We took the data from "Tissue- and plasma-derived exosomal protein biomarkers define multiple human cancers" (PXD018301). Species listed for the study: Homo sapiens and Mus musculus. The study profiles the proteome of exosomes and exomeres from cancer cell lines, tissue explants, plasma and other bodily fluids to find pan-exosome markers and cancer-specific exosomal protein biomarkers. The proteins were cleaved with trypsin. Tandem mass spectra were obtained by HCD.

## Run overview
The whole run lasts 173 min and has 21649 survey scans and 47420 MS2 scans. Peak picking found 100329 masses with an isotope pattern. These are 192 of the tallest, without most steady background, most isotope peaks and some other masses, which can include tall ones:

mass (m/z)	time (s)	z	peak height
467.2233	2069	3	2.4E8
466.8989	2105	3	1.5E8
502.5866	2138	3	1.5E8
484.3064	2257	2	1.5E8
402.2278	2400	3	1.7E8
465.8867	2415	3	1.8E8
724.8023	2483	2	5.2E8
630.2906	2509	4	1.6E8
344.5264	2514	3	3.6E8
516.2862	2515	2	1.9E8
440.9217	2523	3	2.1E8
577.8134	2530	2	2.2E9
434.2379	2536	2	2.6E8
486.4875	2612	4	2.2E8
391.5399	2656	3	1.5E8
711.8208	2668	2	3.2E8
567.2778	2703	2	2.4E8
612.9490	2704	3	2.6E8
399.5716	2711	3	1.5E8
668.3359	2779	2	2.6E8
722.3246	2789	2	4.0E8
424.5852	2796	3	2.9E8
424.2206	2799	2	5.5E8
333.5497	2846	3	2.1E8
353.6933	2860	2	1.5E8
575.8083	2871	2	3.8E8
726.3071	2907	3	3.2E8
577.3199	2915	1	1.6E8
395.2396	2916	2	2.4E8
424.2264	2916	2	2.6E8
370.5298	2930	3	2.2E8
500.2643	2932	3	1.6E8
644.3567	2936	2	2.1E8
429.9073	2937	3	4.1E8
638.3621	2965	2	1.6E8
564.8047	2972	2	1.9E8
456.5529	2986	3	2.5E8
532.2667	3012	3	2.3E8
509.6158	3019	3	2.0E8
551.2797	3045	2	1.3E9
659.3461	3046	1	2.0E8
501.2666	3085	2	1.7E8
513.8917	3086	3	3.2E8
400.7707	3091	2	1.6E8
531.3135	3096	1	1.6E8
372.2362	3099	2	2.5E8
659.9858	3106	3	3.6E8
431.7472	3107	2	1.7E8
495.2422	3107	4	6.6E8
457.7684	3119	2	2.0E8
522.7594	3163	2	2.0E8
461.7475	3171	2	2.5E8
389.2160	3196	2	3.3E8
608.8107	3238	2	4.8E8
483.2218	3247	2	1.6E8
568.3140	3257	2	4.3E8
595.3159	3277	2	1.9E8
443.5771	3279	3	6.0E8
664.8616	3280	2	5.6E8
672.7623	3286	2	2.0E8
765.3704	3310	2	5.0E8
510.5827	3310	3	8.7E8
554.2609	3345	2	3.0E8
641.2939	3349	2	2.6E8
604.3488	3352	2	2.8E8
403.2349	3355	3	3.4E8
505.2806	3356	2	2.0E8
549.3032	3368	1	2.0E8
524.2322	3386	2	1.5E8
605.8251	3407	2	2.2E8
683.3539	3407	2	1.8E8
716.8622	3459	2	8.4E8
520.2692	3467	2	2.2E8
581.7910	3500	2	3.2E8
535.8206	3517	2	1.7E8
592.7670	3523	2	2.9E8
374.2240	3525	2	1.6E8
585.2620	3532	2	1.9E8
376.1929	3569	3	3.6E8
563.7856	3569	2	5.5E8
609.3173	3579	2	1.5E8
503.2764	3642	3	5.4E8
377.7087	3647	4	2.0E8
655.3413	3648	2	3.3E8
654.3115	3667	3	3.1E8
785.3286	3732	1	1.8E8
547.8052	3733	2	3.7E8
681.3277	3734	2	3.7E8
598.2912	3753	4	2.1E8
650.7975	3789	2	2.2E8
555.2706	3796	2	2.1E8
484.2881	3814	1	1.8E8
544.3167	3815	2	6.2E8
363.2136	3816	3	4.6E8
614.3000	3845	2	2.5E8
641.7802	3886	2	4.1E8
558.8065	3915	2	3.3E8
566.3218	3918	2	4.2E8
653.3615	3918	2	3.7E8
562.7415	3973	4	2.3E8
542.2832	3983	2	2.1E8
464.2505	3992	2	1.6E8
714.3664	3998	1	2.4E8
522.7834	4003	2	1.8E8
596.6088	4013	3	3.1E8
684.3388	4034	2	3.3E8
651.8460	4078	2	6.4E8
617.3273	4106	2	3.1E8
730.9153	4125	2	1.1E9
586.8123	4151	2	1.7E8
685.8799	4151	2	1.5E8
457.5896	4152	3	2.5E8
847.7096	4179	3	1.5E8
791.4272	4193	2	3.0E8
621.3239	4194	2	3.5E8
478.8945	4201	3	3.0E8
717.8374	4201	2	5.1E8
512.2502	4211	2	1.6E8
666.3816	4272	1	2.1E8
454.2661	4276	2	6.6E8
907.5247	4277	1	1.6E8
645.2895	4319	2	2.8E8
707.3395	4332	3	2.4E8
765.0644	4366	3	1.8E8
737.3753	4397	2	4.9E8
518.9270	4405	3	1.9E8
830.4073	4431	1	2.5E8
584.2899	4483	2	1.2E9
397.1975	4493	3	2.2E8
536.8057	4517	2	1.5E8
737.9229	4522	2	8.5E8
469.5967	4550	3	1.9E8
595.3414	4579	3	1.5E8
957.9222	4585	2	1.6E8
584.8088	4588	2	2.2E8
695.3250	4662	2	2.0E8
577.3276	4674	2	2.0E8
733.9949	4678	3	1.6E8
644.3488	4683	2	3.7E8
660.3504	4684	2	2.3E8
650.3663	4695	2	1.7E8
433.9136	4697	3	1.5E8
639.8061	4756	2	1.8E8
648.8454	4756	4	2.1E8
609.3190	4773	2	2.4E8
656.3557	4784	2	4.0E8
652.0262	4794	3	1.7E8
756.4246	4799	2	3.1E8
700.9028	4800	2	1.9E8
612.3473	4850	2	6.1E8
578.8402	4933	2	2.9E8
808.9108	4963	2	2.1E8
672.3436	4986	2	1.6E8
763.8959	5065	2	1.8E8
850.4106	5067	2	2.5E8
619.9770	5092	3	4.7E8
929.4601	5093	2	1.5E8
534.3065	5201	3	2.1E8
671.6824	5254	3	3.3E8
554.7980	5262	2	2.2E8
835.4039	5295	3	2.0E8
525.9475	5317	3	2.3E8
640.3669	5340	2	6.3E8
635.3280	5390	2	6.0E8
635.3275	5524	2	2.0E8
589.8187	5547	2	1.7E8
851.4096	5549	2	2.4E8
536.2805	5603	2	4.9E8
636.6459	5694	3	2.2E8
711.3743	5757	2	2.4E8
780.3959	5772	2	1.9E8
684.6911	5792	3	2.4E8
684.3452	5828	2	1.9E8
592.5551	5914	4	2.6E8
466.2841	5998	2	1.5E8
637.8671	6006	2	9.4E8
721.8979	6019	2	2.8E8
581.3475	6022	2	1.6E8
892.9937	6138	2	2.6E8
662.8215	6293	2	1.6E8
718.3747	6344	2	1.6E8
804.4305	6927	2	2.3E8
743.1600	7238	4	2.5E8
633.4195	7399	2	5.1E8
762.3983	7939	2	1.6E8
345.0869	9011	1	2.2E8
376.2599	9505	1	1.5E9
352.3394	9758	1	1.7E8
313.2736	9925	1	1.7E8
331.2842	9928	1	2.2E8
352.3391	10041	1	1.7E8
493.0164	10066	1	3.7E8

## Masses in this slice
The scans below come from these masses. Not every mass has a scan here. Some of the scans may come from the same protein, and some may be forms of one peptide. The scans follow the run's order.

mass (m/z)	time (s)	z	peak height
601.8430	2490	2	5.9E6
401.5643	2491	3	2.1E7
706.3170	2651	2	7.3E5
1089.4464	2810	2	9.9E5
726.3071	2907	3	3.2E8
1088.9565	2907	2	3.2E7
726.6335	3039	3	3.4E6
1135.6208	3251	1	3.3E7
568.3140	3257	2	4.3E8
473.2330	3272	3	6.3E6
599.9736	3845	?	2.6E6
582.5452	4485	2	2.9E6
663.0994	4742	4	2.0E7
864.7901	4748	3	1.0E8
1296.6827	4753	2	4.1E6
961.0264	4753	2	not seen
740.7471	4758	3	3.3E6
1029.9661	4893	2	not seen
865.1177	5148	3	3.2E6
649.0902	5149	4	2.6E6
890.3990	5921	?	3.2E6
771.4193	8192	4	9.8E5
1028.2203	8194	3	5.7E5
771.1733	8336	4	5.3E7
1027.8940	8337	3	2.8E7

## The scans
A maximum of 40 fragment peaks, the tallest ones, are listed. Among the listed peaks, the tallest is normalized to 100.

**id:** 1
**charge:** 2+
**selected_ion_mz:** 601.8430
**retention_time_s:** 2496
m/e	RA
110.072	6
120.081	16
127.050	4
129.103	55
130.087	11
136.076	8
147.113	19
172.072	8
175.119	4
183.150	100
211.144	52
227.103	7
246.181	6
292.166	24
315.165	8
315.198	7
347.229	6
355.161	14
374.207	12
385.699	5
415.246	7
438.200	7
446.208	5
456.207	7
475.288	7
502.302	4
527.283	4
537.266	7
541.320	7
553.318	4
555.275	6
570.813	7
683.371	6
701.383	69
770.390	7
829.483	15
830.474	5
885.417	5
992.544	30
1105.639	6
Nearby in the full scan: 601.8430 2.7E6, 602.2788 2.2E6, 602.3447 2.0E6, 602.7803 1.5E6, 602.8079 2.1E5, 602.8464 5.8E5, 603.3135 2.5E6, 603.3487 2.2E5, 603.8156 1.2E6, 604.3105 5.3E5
Rank 1: PIYKPEQTVK 99%
Source protein: Alpha-2-macroglobulin (A2M, Q7SIH1, Bos taurus), a common contaminant
Fragment matches: 129.103: y1-H2O+; 130.087: y1-NH3+; 136.076: imm. Y; 147.113: y1+; 183.150: a2+; 211.144: b2+; 227.103: int(PE); 246.181: y2+; 292.166: int(YK); 347.229: y3+; 355.161: int(PEQ); 374.207: b3+; 415.246: y7++; 456.207: int(PEQT); 475.288: y4+; 502.302: b4+; 553.318: y9++; 555.275: int(PEQTV); 683.371: y6-H2O+; 701.383: y6+; 829.483: y7+; 992.544: y8+; 1105.639: y9+

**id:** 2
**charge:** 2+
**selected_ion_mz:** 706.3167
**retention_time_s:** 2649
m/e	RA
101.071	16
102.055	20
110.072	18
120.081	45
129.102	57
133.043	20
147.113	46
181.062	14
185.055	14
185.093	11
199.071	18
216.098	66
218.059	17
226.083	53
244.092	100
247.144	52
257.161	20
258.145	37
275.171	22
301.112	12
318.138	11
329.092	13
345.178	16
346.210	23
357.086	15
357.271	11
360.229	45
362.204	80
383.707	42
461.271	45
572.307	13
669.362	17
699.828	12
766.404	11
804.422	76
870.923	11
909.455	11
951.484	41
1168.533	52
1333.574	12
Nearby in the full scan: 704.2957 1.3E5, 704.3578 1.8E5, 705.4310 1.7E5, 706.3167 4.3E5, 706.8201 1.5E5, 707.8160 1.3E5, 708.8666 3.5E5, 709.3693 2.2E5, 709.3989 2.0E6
Rank 1: NEGC[Carbamidomethyl]FSQQVNTK 99%
Source protein: Alpha-2-macroglobulin (A2M, Q7SIH1, Bos taurus), a common contaminant
Fragment matches: 101.071: imm. Q; 102.055: imm. E; 120.081: imm. F; 129.102: y1-H2O+; 133.043: imm. C(cam); 147.113: y1+; 216.098: a2+; 218.059: int(GC[Carbamidomethyl]); 226.083: b2-H2O+; 244.092: b2+; 301.112: b3+; 345.178: y3-NH3+; 362.204: y3+; 461.271: y4+; 572.307: y5-NH3+; 804.422: y7+; 951.484: y8+; 1168.533: y10+

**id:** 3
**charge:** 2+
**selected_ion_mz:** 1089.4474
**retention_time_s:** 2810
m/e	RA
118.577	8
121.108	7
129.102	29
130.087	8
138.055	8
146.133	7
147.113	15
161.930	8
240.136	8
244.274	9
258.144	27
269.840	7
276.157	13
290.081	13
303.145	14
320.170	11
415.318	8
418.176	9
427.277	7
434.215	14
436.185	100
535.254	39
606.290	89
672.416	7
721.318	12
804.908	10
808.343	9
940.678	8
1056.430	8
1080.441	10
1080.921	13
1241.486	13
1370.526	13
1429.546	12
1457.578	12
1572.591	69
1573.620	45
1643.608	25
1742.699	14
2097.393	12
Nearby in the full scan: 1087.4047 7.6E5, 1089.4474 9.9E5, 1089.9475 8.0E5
Rank 1: YRNPSNC[Carbamidomethyl]YGEESN[Deamidated]AVC[Carbamidomethyl]EK 99%
Source protein: Alpha-2-macroglobulin (A2M, Q7SIH1, Bos taurus), a common contaminant
Fragment matches: 129.102: y1-H2O+; 130.087: y1-NH3+; 147.113: y1+; 258.144: y2-H2O+; 276.157: y2+; 290.081: int(C[Carbamidomethyl]E); 303.145: b2-NH3+; 320.170: b2+; 418.176: y3-H2O+; 434.215: b3+; 436.185: y3+; 535.254: y4+; 606.290: y5+; 721.318: y6+; 808.343: y7+; 1080.441: p-H2O++; 1080.921: p-NH3++; 1241.486: b10+; 1370.526: b11+; 1429.546: y12-NH3+; 1457.578: b12+; 1572.591: b13+; 1643.608: b14+; 1742.699: b15+

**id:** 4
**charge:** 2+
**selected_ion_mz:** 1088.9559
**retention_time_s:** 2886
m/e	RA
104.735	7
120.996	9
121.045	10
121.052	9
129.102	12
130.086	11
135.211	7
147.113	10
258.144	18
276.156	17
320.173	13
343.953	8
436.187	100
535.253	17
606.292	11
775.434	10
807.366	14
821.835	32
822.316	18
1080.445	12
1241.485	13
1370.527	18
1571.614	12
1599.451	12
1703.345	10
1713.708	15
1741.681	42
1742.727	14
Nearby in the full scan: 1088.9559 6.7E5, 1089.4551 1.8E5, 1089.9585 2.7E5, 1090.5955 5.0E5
Against scan 3, this peptide measures about 0.98 Da lighter. Recurring here: scan 3's b2+, b10+, b11+, y1+, y2+, y3+, y4+ and y5+. Moved by the same mass: scan 3's b13+ to 1571.614, y7+ to 807.366.
Rank 1: YRNPSNC[Carbamidomethyl]YGEESNAVC[Carbamidomethyl]EK 90%
Source protein: Alpha-2-macroglobulin (A2M, Q7SIH1, Bos taurus), a common contaminant
Fragment matches: 129.102: y1-H2O+; 130.086: y1-NH3+; 147.113: y1+; 258.144: y2-H2O+; 276.156: y2+; 320.173: b2+; 436.187: y3+; 535.253: y4+; 606.292: y5+; 807.366: y7+; 821.835: b14++; 1080.445: p-NH3++; 1241.485: b10+; 1370.527: b11+; 1571.614: b13+

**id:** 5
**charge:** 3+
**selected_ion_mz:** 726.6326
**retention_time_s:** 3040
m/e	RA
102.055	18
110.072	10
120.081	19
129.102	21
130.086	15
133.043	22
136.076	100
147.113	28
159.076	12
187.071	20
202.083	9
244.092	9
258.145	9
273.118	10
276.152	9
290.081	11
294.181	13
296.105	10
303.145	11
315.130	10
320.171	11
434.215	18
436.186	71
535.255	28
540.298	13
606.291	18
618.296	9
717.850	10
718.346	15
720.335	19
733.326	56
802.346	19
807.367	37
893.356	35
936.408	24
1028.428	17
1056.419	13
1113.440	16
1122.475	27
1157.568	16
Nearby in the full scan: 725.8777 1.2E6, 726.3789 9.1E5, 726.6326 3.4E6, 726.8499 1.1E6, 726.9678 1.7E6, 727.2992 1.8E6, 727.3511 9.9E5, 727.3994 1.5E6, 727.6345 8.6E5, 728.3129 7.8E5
Same neutral mass as scan 3, in a different charge state, but 4 min later. A modification may sit on another residue here, which would move the fragments between the two sites. Recurring here: that scan's b2+, b3+, y1+, y2+, y3+, y4+ and y5+.
Rank 1: YRNPSN[Deamidated]C[Carbamidomethyl]YGEESNAVC[Carbamidomethyl]EK 98%
Source protein: Alpha-2-macroglobulin (A2M, Q7SIH1, Bos taurus), a common contaminant
Fragment matches: 102.055: imm. E; 129.102: y1-H2O+; 130.086: y1-NH3+; 133.043: imm. C(cam); 136.076: imm. Y; 147.113: y1+; 159.076: int(GE-CO); 187.071: int(GE); 202.083: int(SN); 258.145: y2-H2O+; 273.118: int(SNA); 276.152: y2+; 290.081: int(C[Carbamidomethyl]E); 303.145: b2-NH3+; 320.171: b2+; 434.215: b3+; 436.186: y3+; 535.255: y4+; 606.291: y5+; 618.296: b5+; 720.335: y6+; 733.326: b6+; 807.367: y7+; 893.356: b7+; 936.408: y8+; 1028.428: a8+; 1056.419: b8+; 1113.440: b9+; 1122.475: y10+

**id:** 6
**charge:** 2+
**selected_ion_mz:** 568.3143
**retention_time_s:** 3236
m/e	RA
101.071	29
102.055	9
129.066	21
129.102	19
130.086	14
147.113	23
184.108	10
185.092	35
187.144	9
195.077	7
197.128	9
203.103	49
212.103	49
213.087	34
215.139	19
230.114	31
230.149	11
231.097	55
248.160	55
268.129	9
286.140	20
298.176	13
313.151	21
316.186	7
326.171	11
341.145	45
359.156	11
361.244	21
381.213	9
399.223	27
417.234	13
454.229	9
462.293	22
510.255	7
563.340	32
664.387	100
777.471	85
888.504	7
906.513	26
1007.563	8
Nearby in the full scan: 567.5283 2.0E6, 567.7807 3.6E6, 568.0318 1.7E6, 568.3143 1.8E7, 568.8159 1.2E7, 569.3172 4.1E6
Rank 1: GATEITTTITK 99%
Source protein: Alpha-2-macroglobulin (A2M, Q7SIH1, Bos taurus), a common contaminant
Fragment matches: 101.071: a2+; 102.055: imm. E; 129.066: b2+; 129.102: y1-H2O+; 130.086: y1-NH3+; 147.113: y1+; 185.092: int(TT-H2O); 187.144: int(IT-CO); 197.128: int(IT-H2O); 203.103: int(TT); 212.103: b3-H2O+; 213.087: int(TE-H2O); 215.139: int(IT); 230.114: b3+; 230.149: y2-H2O+; 231.097: int(TE); 248.160: y2+; 298.176: int(ITT-H2O); 316.186: int(ITT); 341.145: b4-H2O+; 359.156: b4+; 361.244: y3+; 417.234: int(ITTT); 454.229: b5-H2O+; 462.293: y4+; 563.340: y5+; 664.387: y6+; 777.471: y7+; 888.504: y8-H2O+; 906.513: y8+; 1007.563: y9+

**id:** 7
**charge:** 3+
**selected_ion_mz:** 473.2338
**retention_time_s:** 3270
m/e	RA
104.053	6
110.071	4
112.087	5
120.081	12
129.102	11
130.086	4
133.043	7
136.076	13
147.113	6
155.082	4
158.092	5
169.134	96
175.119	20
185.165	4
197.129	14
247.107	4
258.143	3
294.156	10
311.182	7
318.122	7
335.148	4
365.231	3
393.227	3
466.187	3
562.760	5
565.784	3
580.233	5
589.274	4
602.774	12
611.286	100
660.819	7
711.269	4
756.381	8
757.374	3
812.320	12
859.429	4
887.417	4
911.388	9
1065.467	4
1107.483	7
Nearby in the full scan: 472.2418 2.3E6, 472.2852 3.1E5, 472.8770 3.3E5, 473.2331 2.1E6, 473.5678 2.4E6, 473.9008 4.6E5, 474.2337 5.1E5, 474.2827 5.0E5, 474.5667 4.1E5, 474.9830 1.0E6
Rank 1: PVPGRVTMNMC[Carbamidomethyl]R 99%
Source protein: Alpha-2-macroglobulin (A2M, Q7SIH1, Bos taurus), a common contaminant
Fragment matches: 104.053: imm. M; 112.087: imm. R-NH3; 133.043: imm. C(cam); 155.082: int(PG); 158.092: y1-NH3+; 169.134: a2+; 175.119: y1+; 197.129: b2+; 311.182: int(PGR); 318.122: y2-NH3+; 335.148: y2+; 466.187: y3+; 562.760: y9++; 580.233: y4+; 602.774: y10-NH3++; 611.286: y10++; 660.819: y11++; 711.269: y5+; 812.320: y6+; 911.388: y7+; 1107.483: y9-NH3+

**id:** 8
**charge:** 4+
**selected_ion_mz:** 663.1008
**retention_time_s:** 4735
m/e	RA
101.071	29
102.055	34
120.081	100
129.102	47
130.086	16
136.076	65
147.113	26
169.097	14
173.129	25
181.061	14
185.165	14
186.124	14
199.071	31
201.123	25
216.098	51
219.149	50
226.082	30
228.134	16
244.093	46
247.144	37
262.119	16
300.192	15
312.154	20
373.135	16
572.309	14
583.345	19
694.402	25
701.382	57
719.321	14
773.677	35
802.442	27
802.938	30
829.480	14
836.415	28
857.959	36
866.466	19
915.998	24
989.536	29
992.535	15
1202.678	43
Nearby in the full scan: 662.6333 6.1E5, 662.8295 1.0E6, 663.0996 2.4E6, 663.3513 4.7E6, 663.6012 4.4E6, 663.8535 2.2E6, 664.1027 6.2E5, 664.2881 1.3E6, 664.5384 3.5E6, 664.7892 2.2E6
Compared with scan 1, the neutral mass is about 1446.70 Da heavier. Shared peaks include scan 1's y1+, y6+, y7+ and y8+.
Rank 1: NEESLVFVQTDK[Carbamidomethyl]PIYKPEQTVK 80% or NEESLVFVQTD[Carbamidomethyl]KPIYKPEQTVK 5%
Positional isomers that this scan does not fully resolve.
Source protein: Alpha-2-macroglobulin (A2M, Q7SIH1, Bos taurus), a common contaminant
Fragment matches under the best match: 101.071: imm. Q; 102.055: imm. E; 120.081: imm. F; 129.102: y1-H2O+; 130.086: y1-NH3+; 136.076: imm. Y; 147.113: y1+; 173.129: int(SL-CO); 201.123: int(SL); 216.098: a2+; 219.149: int(VF-CO); 226.082: b2-H2O+; 228.134: int(VQ); 244.093: b2+; 247.144: int(VF); 300.192: int(SLV); 373.135: b3+; 694.402: y11++; 701.382: y6+; 802.442: y13++; 802.938: y13++ M+1; 829.480: y7+; 857.959: y14-NH3++; 866.466: y14++; 915.998: y15++; 989.536: y16++; 992.535: y8+; 1202.678: y10+

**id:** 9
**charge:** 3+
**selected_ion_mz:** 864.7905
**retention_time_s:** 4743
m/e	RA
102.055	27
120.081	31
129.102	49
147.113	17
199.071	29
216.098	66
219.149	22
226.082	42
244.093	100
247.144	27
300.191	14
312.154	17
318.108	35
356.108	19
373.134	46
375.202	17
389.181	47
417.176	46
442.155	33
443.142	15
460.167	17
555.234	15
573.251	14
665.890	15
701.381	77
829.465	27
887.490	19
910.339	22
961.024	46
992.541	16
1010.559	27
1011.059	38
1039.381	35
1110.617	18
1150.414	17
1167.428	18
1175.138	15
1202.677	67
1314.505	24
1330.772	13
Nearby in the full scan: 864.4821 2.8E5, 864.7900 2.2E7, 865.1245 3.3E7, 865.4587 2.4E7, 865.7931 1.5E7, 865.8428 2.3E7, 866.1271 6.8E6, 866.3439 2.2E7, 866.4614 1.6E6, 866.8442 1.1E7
Compared with scan 1, this peptide measures about 1389.68 Da heavier. Recurring here: that scan's y1+, y6+ and y8+.
Rank 1: NEESLVFVQTDKPIYKPEQTVK 99%
Source protein: Alpha-2-macroglobulin (A2M, Q7SIH1, Bos taurus), a common contaminant
Fragment matches: 102.055: imm. E; 120.081: imm. F; 129.102: y1-H2O+; 147.113: y1+; 216.098: a2+; 219.149: int(VF-CO); 226.082: b2-H2O+; 244.093: b2+; 247.144: int(VF); 300.191: int(SLV); 356.108: b3-NH3+; 373.134: b3+; 375.202: int(FVQ); 442.155: b4-H2O+; 443.142: b4-NH3+; 460.167: b4+; 573.251: b5+; 665.890: y11++; 701.381: y6+; 887.490: y15++; 961.024: y16++; 992.541: y8+; 1010.559: y17++; 1011.059: y17++ M+1; 1110.617: y19++; 1175.138: y20++; 1202.677: y10+; 1330.772: y11+

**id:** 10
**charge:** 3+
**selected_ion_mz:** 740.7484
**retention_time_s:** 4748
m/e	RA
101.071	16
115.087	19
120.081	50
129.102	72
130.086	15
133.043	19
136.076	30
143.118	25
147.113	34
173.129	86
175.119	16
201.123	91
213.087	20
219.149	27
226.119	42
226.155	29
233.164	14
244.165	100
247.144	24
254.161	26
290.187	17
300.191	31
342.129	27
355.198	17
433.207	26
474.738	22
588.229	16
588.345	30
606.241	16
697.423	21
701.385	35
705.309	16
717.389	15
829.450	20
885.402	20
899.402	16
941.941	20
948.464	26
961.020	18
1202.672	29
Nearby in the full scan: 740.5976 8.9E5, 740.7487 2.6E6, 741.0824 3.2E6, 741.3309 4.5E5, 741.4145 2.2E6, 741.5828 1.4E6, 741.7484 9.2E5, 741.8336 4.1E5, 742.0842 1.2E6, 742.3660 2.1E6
Against scan 9, this peptide measures about 372.13 Da lighter. The peaks in common include scan 9's y1+, y6+, y10+ and y16++. Moved by the same mass: that scan's b5+ to 201.123 (b2+ here).
Rank 1: SLVFVQTDKPIYKPEQTVK 90%
Source protein: Alpha-2-macroglobulin (A2M, Q7SIH1, Bos taurus), a common contaminant
Fragment matches: 101.071: imm. Q; 120.081: imm. F; 129.102: y1-H2O+; 130.086: y1-NH3+; 136.076: imm. Y; 147.113: y1+; 173.129: a2+; 201.123: b2+; 300.191: b3+; 355.198: int(KPE); 701.385: y6+; 829.450: y14-NH3++; 961.020: y16++; 1202.672: y10+

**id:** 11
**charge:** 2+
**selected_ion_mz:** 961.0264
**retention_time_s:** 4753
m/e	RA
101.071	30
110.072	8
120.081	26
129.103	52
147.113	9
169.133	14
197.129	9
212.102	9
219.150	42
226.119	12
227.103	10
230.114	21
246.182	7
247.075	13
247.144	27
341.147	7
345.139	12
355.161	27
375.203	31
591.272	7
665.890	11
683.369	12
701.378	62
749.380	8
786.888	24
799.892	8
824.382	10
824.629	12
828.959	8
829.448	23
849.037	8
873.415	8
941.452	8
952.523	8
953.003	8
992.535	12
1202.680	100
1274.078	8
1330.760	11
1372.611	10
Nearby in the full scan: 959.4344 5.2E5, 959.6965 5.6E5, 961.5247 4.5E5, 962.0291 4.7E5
Relative to scan 10, the neutral mass is about 299.19 Da lighter. The peaks in common include scan 10's y1+, y6+ and y10+.
Rank 1: FVQTDKPIYKPEQTVK 99%
Source protein: Alpha-2-macroglobulin (A2M, Q7SIH1, Bos taurus), a common contaminant
Fragment matches: 101.071: imm. Q; 120.081: imm. F; 129.103: y1-H2O+; 147.113: y1+; 212.102: int(QT-H2O); 219.150: a2+; 227.103: int(PE); 230.114: int(QT); 246.182: y2+; 247.144: b2+; 345.139: int(QTD); 355.161: int(PEQ); 375.203: b3+; 591.272: b5+; 665.890: y11++; 683.369: y6-H2O+; 701.378: y6+; 828.959: y14-H2O++; 829.448: b14-H2O++; 952.523: p-NH3++; 992.535: y8+; 1202.680: y10+; 1330.760: y11+

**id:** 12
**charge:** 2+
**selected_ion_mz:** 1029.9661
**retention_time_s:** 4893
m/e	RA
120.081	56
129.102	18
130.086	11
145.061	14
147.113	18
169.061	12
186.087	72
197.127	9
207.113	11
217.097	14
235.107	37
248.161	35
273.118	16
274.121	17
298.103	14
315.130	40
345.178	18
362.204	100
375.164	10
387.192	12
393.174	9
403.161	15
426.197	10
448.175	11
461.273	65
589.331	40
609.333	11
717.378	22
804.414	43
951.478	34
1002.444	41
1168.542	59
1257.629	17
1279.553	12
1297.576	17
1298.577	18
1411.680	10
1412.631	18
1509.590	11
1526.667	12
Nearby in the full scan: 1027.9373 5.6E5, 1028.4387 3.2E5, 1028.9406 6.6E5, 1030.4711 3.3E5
Against scan 2, this peptide measures about 647.30 Da heavier. Shared peaks include that scan's y1+, y3+, y4+, y7+, y8+ and y10+.
Rank 1: FSGELNNEGC[Carbamidomethyl]FSQQVNTK 99%
Source protein: Alpha-2-macroglobulin (A2M, Q7SIH1, Bos taurus), a common contaminant
Fragment matches: 120.081: imm. F; 129.102: y1-H2O+; 130.086: y1-NH3+; 145.061: int(SG); 147.113: y1+; 207.113: a2+; 217.097: b2-H2O+; 235.107: b2+; 248.161: y2+; 274.121: b3-H2O+; 345.178: y3-NH3+; 362.204: y3+; 403.161: b4-H2O+; 461.273: y4+; 589.331: y5+; 804.414: y7+; 951.478: y8+; 1168.542: y10+; 1297.576: y11+; 1298.577: y11+ M+1

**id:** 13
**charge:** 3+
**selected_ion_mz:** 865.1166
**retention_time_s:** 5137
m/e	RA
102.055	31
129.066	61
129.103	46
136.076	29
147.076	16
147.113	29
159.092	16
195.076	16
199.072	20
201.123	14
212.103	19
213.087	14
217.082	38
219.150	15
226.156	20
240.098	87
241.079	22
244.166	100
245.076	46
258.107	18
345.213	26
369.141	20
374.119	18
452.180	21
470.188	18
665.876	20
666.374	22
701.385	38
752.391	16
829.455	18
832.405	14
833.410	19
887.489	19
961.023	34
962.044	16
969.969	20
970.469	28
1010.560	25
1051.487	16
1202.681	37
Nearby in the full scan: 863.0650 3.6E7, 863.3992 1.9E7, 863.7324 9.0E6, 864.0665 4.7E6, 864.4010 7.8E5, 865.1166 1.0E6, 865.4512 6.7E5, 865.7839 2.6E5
Compared with scan 9, this peptide measures about 0.98 Da heavier. The peaks in common include that scan's y1+, y6+, y10+, y15++, y16++ and y17++. Shifted by that mass: scan 9's b2+ to 245.076, b3+ to 374.119.
Rank 1: N[Deamidated]EESLVFVQTDKPIYKPEQTVK 85%
Source protein: Alpha-2-macroglobulin (A2M, Q7SIH1, Bos taurus), a common contaminant
Fragment matches: 102.055: imm. E; 129.103: y1-H2O+; 136.076: imm. Y; 147.113: y1+; 217.082: a2+; 245.076: b2+; 374.119: b3+; 701.385: y6+; 887.489: y15++; 961.023: y16++; 1010.560: y17++; 1202.681: y10+

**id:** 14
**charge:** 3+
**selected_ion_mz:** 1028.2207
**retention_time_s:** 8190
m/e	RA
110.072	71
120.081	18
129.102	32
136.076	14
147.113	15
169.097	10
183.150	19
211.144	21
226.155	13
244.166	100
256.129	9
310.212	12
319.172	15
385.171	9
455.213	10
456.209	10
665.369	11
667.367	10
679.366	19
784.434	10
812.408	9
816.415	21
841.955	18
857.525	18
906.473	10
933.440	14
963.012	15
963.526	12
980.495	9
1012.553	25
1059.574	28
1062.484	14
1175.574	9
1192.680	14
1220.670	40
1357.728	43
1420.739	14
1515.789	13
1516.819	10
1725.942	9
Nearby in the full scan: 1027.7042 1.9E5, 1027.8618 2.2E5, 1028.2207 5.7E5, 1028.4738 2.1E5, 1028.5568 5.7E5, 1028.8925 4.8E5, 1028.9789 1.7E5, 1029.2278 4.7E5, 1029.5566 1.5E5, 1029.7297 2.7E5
Rank 1: FRIVLLDESFHPLN[Deamidated]ELVPLVYVEDPK 90%
Source protein: Alpha-2-macroglobulin (A2M, Q7SIH1, Bos taurus), a common contaminant
Fragment matches: 110.072: imm. H; 120.081: imm. F; 129.102: y1-H2O+; 136.076: imm. Y; 147.113: y1+; 183.150: int(PL-CO); 211.144: int(PL); 226.155: y2-H2O+; 244.166: y2+; 310.212: int(LVP); 455.213: int(PLN[Deamidated]E); 667.367: int(PLN[Deamidated]ELV); 679.366: b11++; 784.434: b13++; 841.955: b14++; 857.525: b7+; 906.473: b15++; 963.012: b16++; 1012.553: b17++; 1059.574: y9+; 1192.680: a10+; 1220.670: b10+; 1357.728: b11+; 1515.789: y13+; 1725.942: y15+

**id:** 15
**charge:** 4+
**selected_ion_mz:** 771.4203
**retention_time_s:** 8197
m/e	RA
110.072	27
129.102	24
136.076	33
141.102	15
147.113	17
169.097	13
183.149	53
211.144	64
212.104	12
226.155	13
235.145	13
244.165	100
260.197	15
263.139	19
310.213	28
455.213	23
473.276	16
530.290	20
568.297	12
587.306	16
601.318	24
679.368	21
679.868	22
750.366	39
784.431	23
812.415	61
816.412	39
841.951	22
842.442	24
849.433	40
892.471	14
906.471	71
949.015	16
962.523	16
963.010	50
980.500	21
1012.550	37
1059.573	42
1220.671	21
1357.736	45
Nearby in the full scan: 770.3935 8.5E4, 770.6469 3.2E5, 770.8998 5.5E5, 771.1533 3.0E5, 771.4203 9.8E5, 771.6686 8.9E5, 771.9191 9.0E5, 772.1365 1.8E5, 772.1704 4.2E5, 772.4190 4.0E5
The same neutral mass as scan 14, at another charge and at about the same time. Shared peaks include scan 14's b13++, b14++, b15++, b16++, b17++, y1+, y2+ and y9+.
Rank 1: FRIVLLDESFHPLN[Deamidated]ELVPLVYVEDPK 98%
Source protein: Alpha-2-macroglobulin (A2M, Q7SIH1, Bos taurus), a common contaminant
Fragment matches: 110.072: imm. H; 129.102: y1-H2O+; 136.076: imm. Y; 147.113: y1+; 183.149: int(PL-CO); 211.144: int(PL); 226.155: y2-H2O+; 235.145: int(VY-CO); 244.165: y2+; 263.139: int(VY); 310.213: int(LVP); 455.213: int(PLN[Deamidated]E); 473.276: int(PLVY); 530.290: y9++; 568.297: int(PLN[Deamidated]EL); 587.306: y5+; 679.368: b11++; 679.868: b11++ M+1; 750.366: y6+; 784.431: b13++; 841.951: b14++; 849.433: y7+; 906.471: b15++; 962.523: y8+; 963.010: b16++; 1012.550: b17++; 1059.573: y9+; 1220.671: b10+; 1357.736: b11+

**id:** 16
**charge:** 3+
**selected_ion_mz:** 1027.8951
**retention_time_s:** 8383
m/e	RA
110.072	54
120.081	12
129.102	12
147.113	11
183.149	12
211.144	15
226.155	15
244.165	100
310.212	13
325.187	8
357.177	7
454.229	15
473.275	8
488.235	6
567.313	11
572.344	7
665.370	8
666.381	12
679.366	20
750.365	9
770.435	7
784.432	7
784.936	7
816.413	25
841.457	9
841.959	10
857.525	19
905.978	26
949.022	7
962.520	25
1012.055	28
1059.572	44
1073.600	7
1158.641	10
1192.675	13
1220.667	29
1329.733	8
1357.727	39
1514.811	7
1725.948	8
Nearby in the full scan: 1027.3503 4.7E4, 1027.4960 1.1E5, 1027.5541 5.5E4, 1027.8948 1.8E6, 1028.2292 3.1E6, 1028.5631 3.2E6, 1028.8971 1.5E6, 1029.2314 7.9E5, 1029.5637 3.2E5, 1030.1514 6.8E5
Compared with scan 14, this peptide measures about 0.98 Da lighter. The peaks in common include that scan's b7+, b10+, b11+, b11++, b13++, y1+, y2+ and y9+. Shifted by that mass, divided by the ion's charge: scan 14's b14++ to 841.457, b15++ to 905.978, b17++ to 1012.055, y13+ to 1514.811.
Rank 1: FRIVLLDESFHPLNELVPLVYVEDPK 99%
Source protein: Alpha-2-macroglobulin (A2M, Q7SIH1, Bos taurus), a common contaminant
Fragment matches: 110.072: imm. H; 120.081: imm. F; 129.102: y1-H2O+; 147.113: y1+; 183.149: int(PL-CO); 211.144: int(PL); 226.155: y2-H2O+; 244.165: y2+; 310.212: int(LVP); 325.187: int(PLN); 357.177: int(LNE); 454.229: int(PLNE); 473.275: int(PLVY); 488.235: y4+; 567.313: int(PLNEL); 572.344: int(PLVYV); 666.381: int(PLNELV); 679.366: b11++; 750.365: y6+; 784.432: b13++; 784.936: b13++ M+1; 841.457: b14++; 841.959: b14++ M+1; 857.525: b7+; 905.978: b15++; 962.520: y8+; 1012.055: b17++; 1059.572: y9+; 1073.600: b9+; 1158.641: y10+; 1192.675: a10+; 1220.667: b10+; 1329.733: a11+; 1357.727: b11+; 1514.811: y13+

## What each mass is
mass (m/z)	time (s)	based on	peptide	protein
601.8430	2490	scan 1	PIYKPEQTVK	A2M of Bos taurus, a contaminant
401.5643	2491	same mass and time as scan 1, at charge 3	PIYKPEQTVK	A2M of Bos taurus, a contaminant
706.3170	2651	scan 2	NEGC[Carbamidomethyl]FSQQVNTK	A2M of Bos taurus, a contaminant
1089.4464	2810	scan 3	YRNPSNC[Carbamidomethyl]YGEESN[Deamidated]AVC[Carbamidomethyl]EK	A2M of Bos taurus, a contaminant
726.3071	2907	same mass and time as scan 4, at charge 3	YRNPSNC[Carbamidomethyl]YGEESNAVC[Carbamidomethyl]EK	A2M of Bos taurus, a contaminant
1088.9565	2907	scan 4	YRNPSNC[Carbamidomethyl]YGEESNAVC[Carbamidomethyl]EK	A2M of Bos taurus, a contaminant
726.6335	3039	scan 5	YRNPSN[Deamidated]C[Carbamidomethyl]YGEESNAVC[Carbamidomethyl]EK	A2M of Bos taurus, a contaminant
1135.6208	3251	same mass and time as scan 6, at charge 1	GATEITTTITK	A2M of Bos taurus, a contaminant
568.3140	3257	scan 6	GATEITTTITK	A2M of Bos taurus, a contaminant
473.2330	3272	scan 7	PVPGRVTMNMC[Carbamidomethyl]R	A2M of Bos taurus, a contaminant
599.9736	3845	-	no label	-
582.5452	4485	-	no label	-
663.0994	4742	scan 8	NEESLVFVQTDK[Carbamidomethyl]PIYKPEQTVK (site uncertain)	A2M of Bos taurus, a contaminant
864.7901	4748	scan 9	NEESLVFVQTDKPIYKPEQTVK	A2M of Bos taurus, a contaminant
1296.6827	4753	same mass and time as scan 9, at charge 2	NEESLVFVQTDKPIYKPEQTVK	A2M of Bos taurus, a contaminant
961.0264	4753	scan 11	FVQTDKPIYKPEQTVK	A2M of Bos taurus, a contaminant
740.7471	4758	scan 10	SLVFVQTDKPIYKPEQTVK	A2M of Bos taurus, a contaminant
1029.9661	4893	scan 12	FSGELNNEGC[Carbamidomethyl]FSQQVNTK	A2M of Bos taurus, a contaminant
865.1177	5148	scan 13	N[Deamidated]EESLVFVQTDKPIYKPEQTVK	A2M of Bos taurus, a contaminant
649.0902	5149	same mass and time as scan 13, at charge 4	N[Deamidated]EESLVFVQTDKPIYKPEQTVK	A2M of Bos taurus, a contaminant
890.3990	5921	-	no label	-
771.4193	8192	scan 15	FRIVLLDESFHPLN[Deamidated]ELVPLVYVEDPK	A2M of Bos taurus, a contaminant
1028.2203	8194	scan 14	FRIVLLDESFHPLN[Deamidated]ELVPLVYVEDPK	A2M of Bos taurus, a contaminant
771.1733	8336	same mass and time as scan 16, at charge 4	FRIVLLDESFHPLNELVPLVYVEDPK	A2M of Bos taurus, a contaminant
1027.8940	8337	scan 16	FRIVLLDESFHPLNELVPLVYVEDPK	A2M of Bos taurus, a contaminant

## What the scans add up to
- Scans 1, 2, 3, 4, 5, 6, 7, 8, 9, 10, 11, 12, 13, 14, 15 and 16: 10 peptides of Alpha-2-macroglobulin (A2M, Q7SIH1, Bos taurus), a common contaminant. These scans cover residues 124-171, 259-270, 272-307 and 339-349 of its 1510 residues.